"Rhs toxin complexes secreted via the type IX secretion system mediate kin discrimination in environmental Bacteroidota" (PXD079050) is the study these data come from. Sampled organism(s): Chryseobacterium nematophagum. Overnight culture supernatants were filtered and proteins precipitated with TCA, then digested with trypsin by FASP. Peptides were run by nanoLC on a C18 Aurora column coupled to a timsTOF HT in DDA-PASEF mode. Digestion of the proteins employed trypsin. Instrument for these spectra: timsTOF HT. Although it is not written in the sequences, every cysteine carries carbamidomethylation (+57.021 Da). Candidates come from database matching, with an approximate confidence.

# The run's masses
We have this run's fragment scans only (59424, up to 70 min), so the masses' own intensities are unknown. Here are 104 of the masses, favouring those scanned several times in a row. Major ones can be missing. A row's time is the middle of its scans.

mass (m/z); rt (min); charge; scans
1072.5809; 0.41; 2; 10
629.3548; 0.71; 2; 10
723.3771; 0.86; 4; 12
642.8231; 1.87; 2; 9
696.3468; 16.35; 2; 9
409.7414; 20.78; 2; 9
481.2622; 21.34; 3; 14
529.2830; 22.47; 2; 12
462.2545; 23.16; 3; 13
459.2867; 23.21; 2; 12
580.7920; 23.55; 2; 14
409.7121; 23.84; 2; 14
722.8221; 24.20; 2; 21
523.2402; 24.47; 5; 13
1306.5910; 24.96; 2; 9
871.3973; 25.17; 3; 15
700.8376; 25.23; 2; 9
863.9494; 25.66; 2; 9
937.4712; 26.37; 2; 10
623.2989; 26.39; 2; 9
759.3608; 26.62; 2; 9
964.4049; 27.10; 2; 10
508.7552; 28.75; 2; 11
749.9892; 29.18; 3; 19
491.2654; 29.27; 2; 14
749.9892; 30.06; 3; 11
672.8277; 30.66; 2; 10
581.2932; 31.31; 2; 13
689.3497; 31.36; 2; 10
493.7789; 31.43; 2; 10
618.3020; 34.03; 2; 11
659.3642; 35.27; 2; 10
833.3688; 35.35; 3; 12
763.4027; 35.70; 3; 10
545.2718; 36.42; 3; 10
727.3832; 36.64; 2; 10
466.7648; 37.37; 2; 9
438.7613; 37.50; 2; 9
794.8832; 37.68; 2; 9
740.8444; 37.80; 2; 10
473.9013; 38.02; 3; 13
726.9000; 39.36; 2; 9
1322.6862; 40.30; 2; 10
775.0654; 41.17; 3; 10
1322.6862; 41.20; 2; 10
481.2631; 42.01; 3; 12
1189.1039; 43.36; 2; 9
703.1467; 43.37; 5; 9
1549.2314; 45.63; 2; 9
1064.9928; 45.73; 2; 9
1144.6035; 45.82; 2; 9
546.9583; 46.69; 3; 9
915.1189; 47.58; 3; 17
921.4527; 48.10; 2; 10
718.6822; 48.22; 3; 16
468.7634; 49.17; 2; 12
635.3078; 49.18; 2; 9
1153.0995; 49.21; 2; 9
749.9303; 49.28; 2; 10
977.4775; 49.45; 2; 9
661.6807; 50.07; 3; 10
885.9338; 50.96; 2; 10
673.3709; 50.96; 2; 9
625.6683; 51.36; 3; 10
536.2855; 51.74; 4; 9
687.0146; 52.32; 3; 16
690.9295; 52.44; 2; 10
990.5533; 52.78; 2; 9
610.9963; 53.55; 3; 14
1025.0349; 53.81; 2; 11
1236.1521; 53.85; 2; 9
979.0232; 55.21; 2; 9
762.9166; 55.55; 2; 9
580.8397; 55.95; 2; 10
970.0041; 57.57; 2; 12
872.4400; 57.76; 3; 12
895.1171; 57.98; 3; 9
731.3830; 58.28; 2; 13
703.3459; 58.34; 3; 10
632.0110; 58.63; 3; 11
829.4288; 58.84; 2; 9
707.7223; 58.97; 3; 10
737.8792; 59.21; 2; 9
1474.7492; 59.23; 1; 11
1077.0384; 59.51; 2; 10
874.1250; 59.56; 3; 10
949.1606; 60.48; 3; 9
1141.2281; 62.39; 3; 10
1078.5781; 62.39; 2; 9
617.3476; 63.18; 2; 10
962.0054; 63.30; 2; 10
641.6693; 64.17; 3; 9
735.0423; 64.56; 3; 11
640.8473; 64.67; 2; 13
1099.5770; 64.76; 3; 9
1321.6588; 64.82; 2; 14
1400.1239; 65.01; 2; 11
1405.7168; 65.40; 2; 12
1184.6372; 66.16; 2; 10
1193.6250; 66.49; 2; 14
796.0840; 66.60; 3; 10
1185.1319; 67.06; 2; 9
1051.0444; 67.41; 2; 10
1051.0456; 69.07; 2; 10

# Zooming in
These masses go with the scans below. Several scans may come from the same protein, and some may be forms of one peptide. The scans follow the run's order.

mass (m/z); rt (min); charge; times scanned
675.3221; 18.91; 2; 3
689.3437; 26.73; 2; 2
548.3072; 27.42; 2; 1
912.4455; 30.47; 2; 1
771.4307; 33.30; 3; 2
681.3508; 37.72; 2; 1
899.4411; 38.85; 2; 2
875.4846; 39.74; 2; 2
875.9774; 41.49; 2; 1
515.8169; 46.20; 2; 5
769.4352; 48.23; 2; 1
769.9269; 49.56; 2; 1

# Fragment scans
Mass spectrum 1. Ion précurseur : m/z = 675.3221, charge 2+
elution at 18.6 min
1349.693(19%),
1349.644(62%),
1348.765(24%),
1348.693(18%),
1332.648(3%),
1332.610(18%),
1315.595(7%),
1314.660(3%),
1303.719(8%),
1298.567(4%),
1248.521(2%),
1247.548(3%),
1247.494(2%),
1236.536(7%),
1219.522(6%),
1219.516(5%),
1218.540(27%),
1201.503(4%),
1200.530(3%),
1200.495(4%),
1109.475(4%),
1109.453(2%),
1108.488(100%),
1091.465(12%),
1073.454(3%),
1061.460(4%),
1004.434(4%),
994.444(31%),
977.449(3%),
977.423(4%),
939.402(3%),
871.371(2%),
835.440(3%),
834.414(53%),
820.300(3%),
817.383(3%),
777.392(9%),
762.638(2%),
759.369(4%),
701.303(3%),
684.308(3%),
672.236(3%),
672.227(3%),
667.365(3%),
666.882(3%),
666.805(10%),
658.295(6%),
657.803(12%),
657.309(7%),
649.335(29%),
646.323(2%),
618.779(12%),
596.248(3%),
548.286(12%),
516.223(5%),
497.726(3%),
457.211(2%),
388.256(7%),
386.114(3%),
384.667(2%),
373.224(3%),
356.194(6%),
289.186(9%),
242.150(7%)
Top hit: LQNCGQTCVAAK (prob. 99%)
Source protein: Aldehyde dehydrogenase family protein (D1632_17390, A0A3M7L7S5)
Assignments:
b(2) 242.150
y(3) 289.186
b(3) 356.194
y(4) 388.256
y(9)++ 497.726
b(4) 516.223
y(5) 548.286
y(11)++ 618.779
y(6) 649.335
p-NH3++ 666.805
b(6) 701.303
y(7) 777.392
y(8)-NH3 817.383
y(8) 834.414
y(9)-NH3 977.423
y(9) 994.444
b(9) 1061.460
y(10)-NH3 1091.465
y(10) 1108.488
y(11)-H2O 1218.540
y(11)-NH3 1219.522
y(11) 1236.536

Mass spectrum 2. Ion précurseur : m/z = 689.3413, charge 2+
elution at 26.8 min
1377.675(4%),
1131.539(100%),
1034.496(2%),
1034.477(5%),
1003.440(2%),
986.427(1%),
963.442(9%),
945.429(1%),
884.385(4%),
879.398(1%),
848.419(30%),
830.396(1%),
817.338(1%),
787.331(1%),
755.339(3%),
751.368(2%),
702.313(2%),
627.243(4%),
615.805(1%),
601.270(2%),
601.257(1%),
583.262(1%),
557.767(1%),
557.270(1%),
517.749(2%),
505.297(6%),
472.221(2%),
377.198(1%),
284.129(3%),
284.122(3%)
Top hit: FVPADPMDKETK (prob. 99%)
Source protein: Aldehyde dehydrogenase family protein (D1632_17390, A0A3M7L7S5)
Assignments:
internal-PAD 284.122
y(3) 377.198
internal-PMDK 472.221
y(4) 505.297
y(9)++ 517.749
y(10)-H2O++ 557.270
y(10)-NH3++ 557.767
y(11)++ 615.805
internal-PADPMD 627.243
internal-PMDKET 702.313
y(6) 751.368
y(7)-H2O 830.396
y(7) 848.419
y(8)-H2O 945.429
y(8) 963.442
y(9) 1034.477
y(10) 1131.539
p 1377.675

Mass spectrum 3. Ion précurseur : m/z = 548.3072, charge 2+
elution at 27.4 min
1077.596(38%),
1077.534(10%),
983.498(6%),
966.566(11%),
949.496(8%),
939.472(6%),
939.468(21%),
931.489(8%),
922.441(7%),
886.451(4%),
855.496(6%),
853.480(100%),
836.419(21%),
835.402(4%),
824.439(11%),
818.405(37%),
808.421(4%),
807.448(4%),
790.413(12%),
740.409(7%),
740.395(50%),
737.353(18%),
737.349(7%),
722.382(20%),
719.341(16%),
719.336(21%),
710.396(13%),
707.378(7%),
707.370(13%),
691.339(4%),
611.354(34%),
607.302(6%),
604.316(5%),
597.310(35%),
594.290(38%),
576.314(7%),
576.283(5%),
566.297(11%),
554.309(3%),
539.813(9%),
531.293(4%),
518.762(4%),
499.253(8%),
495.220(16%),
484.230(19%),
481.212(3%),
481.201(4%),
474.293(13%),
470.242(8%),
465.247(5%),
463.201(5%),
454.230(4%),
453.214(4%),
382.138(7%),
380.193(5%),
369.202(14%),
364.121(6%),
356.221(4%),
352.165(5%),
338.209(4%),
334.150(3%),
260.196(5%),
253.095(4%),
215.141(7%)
Top hit: EILEHDVIK (prob. 99%)
Source protein: Aldehyde dehydrogenase family protein (D1632_17390, A0A3M7L7S5)
Assignments:
a(2) 215.141
internal-HD 253.095
y(2) 260.196
b(3)-H2O 338.209
internal-HDV 352.165
b(3) 356.221
internal-LEH 380.193
internal-EHD 382.138
internal-HDVI 465.247
y(4) 474.293
internal-LEHD 495.220
b(5)-H2O 604.316
y(5) 611.354
b(6)-H2O 719.336
y(6)-H2O 722.382
b(6) 737.349
y(6) 740.395
a(7) 808.421
b(7)-H2O 818.405
b(7) 836.419
y(7) 853.480
b(8)-H2O 931.489
b(8) 949.496
y(8) 966.566

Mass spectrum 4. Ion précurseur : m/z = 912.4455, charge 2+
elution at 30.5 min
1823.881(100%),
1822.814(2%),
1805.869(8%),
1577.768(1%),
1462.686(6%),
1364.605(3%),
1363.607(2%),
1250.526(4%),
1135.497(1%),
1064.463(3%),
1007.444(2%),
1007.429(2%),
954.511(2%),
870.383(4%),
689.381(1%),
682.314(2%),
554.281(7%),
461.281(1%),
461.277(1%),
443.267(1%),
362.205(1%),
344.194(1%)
Top hit: FTIVLDAGHGGSDHGANR (prob. 90%)
Source protein: N-acetylmuramoyl-L-alanine amidase (D1631_01595, A0A3M7TBX5)
Assignments:
b(3)-H2O 344.194
b(3) 362.205
b(4)-H2O 443.267
b(4) 461.277
y(5) 554.281
y(14)++ 682.314
b(6) 689.381
y(9) 870.383
b(9) 954.511
y(10) 1007.444
y(11) 1064.463
y(12) 1135.497
y(13) 1250.526
y(14) 1363.607
y(15) 1462.686
p 1823.881

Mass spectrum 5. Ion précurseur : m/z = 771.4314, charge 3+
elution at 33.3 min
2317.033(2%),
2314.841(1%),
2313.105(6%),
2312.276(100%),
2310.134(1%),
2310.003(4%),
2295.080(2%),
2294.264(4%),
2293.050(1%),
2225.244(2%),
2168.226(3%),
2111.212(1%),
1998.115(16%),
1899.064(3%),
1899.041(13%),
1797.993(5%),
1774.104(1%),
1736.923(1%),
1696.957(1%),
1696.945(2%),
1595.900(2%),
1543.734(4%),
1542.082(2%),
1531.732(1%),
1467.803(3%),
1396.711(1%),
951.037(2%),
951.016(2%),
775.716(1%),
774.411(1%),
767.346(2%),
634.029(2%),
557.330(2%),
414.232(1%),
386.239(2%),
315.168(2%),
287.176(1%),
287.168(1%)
Top hit: SGGIVTTTKPQEPEKLAEVSLK (prob. 90%)
Source protein: N-acetylmuramoyl-L-alanine amidase (D1631_01595, A0A3M7TBX5)
Assignments:
b(4) 315.168
a(5) 386.239
b(5) 414.232
y(10)++ 557.330
y(13) 1467.803
y(14) 1595.900
y(15) 1696.945
y(16) 1797.993
y(17) 1899.041
y(18) 1998.115
y(19) 2111.212
y(20) 2168.226
y(21) 2225.244
p 2312.276

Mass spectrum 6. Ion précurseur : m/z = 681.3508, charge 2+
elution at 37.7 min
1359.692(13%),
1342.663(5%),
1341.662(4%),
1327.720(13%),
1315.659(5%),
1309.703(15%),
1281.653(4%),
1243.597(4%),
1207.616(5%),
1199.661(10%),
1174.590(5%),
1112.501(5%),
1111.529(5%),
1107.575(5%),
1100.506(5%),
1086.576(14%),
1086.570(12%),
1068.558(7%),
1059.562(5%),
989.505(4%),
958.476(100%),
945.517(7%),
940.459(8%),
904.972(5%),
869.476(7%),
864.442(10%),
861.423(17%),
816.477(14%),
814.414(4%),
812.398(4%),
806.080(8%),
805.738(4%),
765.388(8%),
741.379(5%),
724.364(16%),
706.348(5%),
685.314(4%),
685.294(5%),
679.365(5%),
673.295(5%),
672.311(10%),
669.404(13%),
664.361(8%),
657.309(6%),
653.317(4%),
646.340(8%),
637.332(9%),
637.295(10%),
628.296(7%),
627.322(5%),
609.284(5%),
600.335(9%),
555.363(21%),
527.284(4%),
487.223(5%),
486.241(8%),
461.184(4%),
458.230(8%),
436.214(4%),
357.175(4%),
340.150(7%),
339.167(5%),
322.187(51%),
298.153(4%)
Top hit: VSDNEFNPGLIR at M+1 (prob. 90%)
Source protein: Aldehyde dehydrogenase family protein (D1632_17390, A0A3M7L7S5)
Assignments:
y(5) 555.363
y(6) 669.404
y(7) 816.477
y(8) 945.517
y(9) 1059.562
y(10) 1174.590

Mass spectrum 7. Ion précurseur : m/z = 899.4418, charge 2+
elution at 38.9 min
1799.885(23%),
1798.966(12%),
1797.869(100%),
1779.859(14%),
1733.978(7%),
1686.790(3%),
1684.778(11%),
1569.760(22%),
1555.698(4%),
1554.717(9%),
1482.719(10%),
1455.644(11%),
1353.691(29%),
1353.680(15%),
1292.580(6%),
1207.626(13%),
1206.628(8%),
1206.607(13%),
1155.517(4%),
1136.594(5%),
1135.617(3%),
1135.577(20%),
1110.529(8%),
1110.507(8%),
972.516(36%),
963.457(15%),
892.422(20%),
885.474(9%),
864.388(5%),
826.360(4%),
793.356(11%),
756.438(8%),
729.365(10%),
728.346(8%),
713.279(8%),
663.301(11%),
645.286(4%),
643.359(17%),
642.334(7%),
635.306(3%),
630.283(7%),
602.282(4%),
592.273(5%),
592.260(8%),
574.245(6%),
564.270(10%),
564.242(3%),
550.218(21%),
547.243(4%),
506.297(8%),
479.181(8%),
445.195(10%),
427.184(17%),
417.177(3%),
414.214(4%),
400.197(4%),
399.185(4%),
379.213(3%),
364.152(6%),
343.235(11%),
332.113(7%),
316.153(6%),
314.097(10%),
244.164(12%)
Top hit: IDSEFAYSEIHYVPK (prob. 99%)
Source protein: Aldehyde dehydrogenase family protein (D1632_17390, A0A3M7L7S5)
Assignments:
y(2) 244.164
b(3) 316.153
y(3) 343.235
internal-SEF 364.152
internal-HYV 400.197
internal-IHY 414.214
b(4)-H2O 427.184
b(4) 445.195
y(4) 506.297
a(5) 564.270
b(5)-H2O 574.245
b(5) 592.260
a(6) 635.306
y(5) 643.359
b(6)-H2O 645.286
b(6) 663.301
y(6) 756.438
b(7) 826.360
y(7) 885.474
y(8) 972.516
y(9) 1135.577
b(10) 1155.517
y(10) 1206.607
b(11) 1292.580
y(11) 1353.680
b(12) 1455.644
y(12) 1482.719
b(13) 1554.717
y(13) 1569.760
y(14) 1684.778
p 1797.869

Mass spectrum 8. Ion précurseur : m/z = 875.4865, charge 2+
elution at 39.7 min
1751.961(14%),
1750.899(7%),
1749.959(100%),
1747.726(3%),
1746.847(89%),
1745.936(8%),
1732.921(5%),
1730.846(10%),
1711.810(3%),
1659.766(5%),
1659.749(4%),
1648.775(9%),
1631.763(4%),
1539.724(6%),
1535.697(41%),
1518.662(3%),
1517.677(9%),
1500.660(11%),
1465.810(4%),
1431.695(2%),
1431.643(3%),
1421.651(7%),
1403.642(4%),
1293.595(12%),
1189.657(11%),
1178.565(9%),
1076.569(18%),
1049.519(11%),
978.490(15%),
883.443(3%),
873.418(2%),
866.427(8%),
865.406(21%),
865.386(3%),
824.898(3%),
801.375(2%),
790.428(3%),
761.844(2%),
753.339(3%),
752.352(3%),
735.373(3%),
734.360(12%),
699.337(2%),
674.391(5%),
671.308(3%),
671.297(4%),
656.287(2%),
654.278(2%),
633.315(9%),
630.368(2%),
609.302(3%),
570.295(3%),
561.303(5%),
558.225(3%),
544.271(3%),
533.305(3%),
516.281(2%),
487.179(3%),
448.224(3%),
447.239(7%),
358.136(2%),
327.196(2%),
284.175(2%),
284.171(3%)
Top hit: GLNYILPIKENGQYK (prob. 90%)
Source protein: N-acetylmuramoyl-L-alanine amidase (D1631_01595, A0A3M7TBX5)
Assignments:
b(4) 448.224
a(5) 533.305
b(5)-NH3 544.271
b(5) 561.303
y(5) 609.302
b(6) 674.391
y(13)++ 790.428
y(7) 866.427
y(9) 1076.569
y(10) 1189.657
y(12) 1465.810
p 1749.959
Likely interfering peptide: VINQDEALMTWYHK, charge 2, m/z 874.43; its peaks: y(2) 284.171, y(3) 447.239, y(4) 633.315, y(5) 734.360, y(6) 865.406, y(7) 978.490, y(8) 1049.519, y(9) 1178.565, y(10) 1293.595, y(11) 1421.651, y(12) 1535.697, y(13) 1648.775

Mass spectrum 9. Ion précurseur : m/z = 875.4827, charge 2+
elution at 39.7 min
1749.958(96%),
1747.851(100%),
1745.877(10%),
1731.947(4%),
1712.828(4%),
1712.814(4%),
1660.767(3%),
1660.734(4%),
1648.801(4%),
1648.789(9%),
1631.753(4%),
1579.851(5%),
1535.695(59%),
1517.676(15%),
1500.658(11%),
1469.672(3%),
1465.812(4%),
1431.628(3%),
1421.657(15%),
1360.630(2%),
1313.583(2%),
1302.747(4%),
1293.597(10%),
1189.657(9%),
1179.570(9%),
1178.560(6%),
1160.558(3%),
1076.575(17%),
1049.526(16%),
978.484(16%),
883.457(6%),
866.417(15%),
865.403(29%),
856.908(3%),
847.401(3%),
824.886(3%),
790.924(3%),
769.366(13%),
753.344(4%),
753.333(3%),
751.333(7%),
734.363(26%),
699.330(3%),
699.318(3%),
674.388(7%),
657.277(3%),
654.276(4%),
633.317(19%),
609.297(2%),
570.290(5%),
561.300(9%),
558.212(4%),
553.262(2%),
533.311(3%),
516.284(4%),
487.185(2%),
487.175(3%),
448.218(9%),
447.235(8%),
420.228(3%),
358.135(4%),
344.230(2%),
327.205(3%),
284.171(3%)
Same precursor as scan 8 and at about the same time. The peaks in common include that scan's b(4), b(5), b(6), y(5), y(9), y(10) and y(12).
Top hit: GLNYILPIKENGQYK (prob. 90%)
Source protein: N-acetylmuramoyl-L-alanine amidase (D1631_01595, A0A3M7TBX5)
Assignments:
y(3)-H2O 420.228
b(4) 448.218
a(5) 533.311
b(5) 561.300
y(5) 609.297
b(6) 674.388
y(9) 1076.575
y(10) 1189.657
y(11) 1302.747
y(12) 1465.812
y(13) 1579.851
p 1749.958
Likely interfering peptide: VINQDEALMTWYHK, charge 2, m/z 874.43; its peaks: y(2) 284.171, b(3) 327.205, y(3) 447.235, b(5) 570.290, y(4) 633.317, b(6) 699.330, y(5) 734.363, y(6) 865.403, b(8) 883.457, y(7) 978.484, y(8) 1049.526, y(9) 1178.560, y(10) 1293.597, y(11) 1421.657, y(12) 1535.695, y(13) 1648.789

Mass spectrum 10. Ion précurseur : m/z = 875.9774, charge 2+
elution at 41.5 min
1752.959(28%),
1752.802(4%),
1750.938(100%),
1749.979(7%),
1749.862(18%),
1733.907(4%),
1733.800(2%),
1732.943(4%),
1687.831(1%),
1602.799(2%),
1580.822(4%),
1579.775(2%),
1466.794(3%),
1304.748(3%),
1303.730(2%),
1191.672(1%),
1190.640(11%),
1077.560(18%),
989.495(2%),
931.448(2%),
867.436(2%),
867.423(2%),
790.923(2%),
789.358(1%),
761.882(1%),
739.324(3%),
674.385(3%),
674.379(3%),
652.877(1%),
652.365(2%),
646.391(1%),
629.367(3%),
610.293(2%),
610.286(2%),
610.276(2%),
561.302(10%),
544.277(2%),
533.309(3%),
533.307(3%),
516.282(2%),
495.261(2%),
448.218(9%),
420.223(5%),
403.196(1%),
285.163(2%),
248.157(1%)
Relative to scan 8, the neutral mass is about 0.98 Da heavier. Shared peaks include that scan's b(4), b(5) and b(6). Shifted by that mass: scan 8's y(5) to 610.286, y(7) to 867.423, y(9) to 1077.560, y(10) to 1190.640, y(12) to 1466.794.
Top hit: GLNYILPIKEN[Deamidated]GQYK (prob. 95%)
Source protein: N-acetylmuramoyl-L-alanine amidase (D1631_01595, A0A3M7TBX5)
Assignments:
y(3)-H2O 420.223
b(4) 448.218
y(4) 495.261
a(5) 533.309
b(5)-NH3 544.277
b(5) 561.302
y(5) 610.286
a(6) 646.391
y(11)++ 652.365
b(6) 674.385
y(6) 739.324
y(13)++ 790.923
y(7) 867.423
y(9) 1077.560
y(10) 1190.640
y(11) 1303.730
y(12) 1466.794
y(13) 1580.822
p 1750.938

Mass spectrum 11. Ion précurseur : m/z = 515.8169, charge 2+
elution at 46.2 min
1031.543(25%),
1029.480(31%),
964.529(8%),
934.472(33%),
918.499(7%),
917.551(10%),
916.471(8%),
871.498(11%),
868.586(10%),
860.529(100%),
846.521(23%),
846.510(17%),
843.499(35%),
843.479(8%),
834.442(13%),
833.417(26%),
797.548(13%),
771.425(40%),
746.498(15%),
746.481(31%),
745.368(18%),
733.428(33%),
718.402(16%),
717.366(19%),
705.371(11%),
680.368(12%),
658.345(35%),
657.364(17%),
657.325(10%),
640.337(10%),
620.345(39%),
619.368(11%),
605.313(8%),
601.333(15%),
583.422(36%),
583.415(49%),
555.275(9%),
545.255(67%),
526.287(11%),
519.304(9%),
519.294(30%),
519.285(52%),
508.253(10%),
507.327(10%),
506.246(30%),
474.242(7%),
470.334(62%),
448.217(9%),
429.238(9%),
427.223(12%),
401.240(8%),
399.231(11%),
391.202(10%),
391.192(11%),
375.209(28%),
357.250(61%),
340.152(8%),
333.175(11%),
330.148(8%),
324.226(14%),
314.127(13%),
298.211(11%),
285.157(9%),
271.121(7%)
Relative to scan 9, this peptide measures about 719.33 Da lighter. Recurring here: scan 9's b(4). Shifted by that mass: scan 9's y(9) to 357.250 (y(3) here), y(10) to 470.334 (y(4) here), y(11) to 583.415 (y(5) here), y(12) to 746.481 (y(6) here), y(13) to 860.529 (y(7) here).
Top hit: GLNYILPIK (prob. 99%)
Source protein: N-acetylmuramoyl-L-alanine amidase (D1631_01595, A0A3M7TBX5)
Assignments:
b(3) 285.157
internal-ILP 324.226
y(3) 357.250
b(4) 448.217
y(4) 470.334
y(5) 583.415
b(6)-NH3 657.364
y(6) 746.481
b(7) 771.425
y(7)-NH3 843.499
y(7) 860.529

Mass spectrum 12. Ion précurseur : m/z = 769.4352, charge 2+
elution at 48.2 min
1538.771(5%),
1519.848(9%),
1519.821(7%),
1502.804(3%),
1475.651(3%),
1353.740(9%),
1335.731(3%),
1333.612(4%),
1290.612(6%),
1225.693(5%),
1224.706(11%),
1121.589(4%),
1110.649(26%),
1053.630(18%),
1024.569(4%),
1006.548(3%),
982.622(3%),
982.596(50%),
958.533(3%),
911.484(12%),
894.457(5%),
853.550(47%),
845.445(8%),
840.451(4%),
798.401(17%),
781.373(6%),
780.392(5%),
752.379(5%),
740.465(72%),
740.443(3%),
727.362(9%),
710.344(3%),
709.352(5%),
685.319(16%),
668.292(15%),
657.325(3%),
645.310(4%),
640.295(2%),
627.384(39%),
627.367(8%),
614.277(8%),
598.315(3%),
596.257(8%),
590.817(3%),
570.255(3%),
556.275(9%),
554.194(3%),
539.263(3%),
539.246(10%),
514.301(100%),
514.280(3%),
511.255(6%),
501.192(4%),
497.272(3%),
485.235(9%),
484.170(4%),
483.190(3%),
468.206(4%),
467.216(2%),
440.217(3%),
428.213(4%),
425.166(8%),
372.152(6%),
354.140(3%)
Top hit: ALENGAEIIIPLER (prob. 99%)
Source protein: Aldehyde dehydrogenase family protein (D1632_17390, A0A3M7L7S5)
Assignments:
internal-ENGA 372.152
b(4) 428.213
b(5)-NH3 468.206
b(5) 485.235
y(4)-NH3 497.272
y(4) 514.301
b(6)-NH3 539.246
b(6) 556.275
y(5) 627.384
a(7) 657.325
b(7)-NH3 668.292
b(7) 685.319
y(6) 740.465
b(8)-H2O 780.392
b(8)-NH3 781.373
b(8) 798.401
y(7) 853.550
b(9)-NH3 894.457
b(9) 911.484
y(8) 982.596
b(10)-H2O 1006.548
b(10) 1024.569
y(9) 1053.630
y(10) 1110.649
y(11) 1224.706
y(12)-H2O 1335.731
y(12) 1353.740

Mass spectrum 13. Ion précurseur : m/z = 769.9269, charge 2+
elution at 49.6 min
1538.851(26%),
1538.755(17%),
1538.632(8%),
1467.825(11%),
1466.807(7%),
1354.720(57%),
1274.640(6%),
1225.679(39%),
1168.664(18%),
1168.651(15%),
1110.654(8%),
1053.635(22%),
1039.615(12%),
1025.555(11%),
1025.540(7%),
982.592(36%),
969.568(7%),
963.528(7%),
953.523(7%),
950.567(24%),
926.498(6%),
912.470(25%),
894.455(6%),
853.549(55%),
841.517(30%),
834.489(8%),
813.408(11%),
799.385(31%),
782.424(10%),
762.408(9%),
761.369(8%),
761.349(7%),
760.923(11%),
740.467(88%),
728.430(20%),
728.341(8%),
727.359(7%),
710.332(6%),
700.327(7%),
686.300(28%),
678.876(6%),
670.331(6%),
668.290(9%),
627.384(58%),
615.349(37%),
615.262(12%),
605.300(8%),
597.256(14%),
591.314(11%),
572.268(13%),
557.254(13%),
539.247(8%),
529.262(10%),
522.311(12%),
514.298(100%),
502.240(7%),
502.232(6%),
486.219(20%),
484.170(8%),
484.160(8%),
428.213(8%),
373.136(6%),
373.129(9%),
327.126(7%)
Relative to scan 12, this peptide measures about 0.98 Da heavier. Shared peaks include that scan's y(4), y(5), y(6), y(7), y(8), y(9) and y(10). Moved by the same mass: that scan's b(5) to 486.219, b(6) to 557.254, b(7) to 686.300, b(8) to 799.385, b(9) to 912.470.
Top hit: ALEN[Deamidated]GAEIIIPLER (prob. 98%)
Source protein: Aldehyde dehydrogenase family protein (D1632_17390, A0A3M7L7S5)
Assignments:
internal-EN[Deamidated]GA 373.136
b(5) 486.219
y(4) 514.298
a(6) 529.262
b(6)-H2O 539.247
b(6) 557.254
y(5) 627.384
b(7)-H2O 668.290
b(7) 686.300
y(6) 740.467
p-H2O++ 760.923
b(8) 799.385
y(7) 853.549
b(9)-H2O 894.455
b(9) 912.470
y(8) 982.592
b(10) 1025.555
y(9) 1053.635
y(10) 1110.654
y(11) 1225.679
y(12) 1354.720
y(13) 1467.825
p 1538.851

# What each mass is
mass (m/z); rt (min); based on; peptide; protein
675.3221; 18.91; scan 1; LQNCGQTCVAAK; Aldehyde dehydrogenase family protein (A0A3M7L7S5)
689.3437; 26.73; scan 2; FVPADPMDKETK; Aldehyde dehydrogenase family protein (A0A3M7L7S5)
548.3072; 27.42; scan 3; EILEHDVIK; Aldehyde dehydrogenase family protein (A0A3M7L7S5)
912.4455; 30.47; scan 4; FTIVLDAGHGGSDHGANR; N-acetylmuramoyl-L-alanine amidase (A0A3M7TBX5)
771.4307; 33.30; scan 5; SGGIVTTTKPQEPEKLAEVSLK; N-acetylmuramoyl-L-alanine amidase (A0A3M7TBX5)
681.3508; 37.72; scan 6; VSDNEFNPGLIR at M+1; Aldehyde dehydrogenase family protein (A0A3M7L7S5)
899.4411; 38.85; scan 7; IDSEFAYSEIHYVPK; Aldehyde dehydrogenase family protein (A0A3M7L7S5)
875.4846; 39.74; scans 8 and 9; GLNYILPIKENGQYK; N-acetylmuramoyl-L-alanine amidase (A0A3M7TBX5)
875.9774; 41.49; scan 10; GLNYILPIKEN[Deamidated]GQYK; N-acetylmuramoyl-L-alanine amidase (A0A3M7TBX5)
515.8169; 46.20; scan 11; GLNYILPIK; N-acetylmuramoyl-L-alanine amidase (A0A3M7TBX5)
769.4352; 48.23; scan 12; ALENGAEIIIPLER; Aldehyde dehydrogenase family protein (A0A3M7L7S5)
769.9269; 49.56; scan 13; ALEN[Deamidated]GAEIIIPLER; Aldehyde dehydrogenase family protein (A0A3M7L7S5)

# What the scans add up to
- Scans 1, 2, 3, 6, 7, 12 and 13: 6 peptides of Aldehyde dehydrogenase family protein (D1632_17390, A0A3M7L7S5). These scans cover residues 86-100, 171-179, 234-245, 268-279 and 299-324 of its 430 residues.
- Scans 4, 5, 8, 9, 10 and 11: 4 peptides of N-acetylmuramoyl-L-alanine amidase (D1631_01595, A0A3M7TBX5). These scans cover residues 27-44, 261-282 and 305-319 of its 429 residues.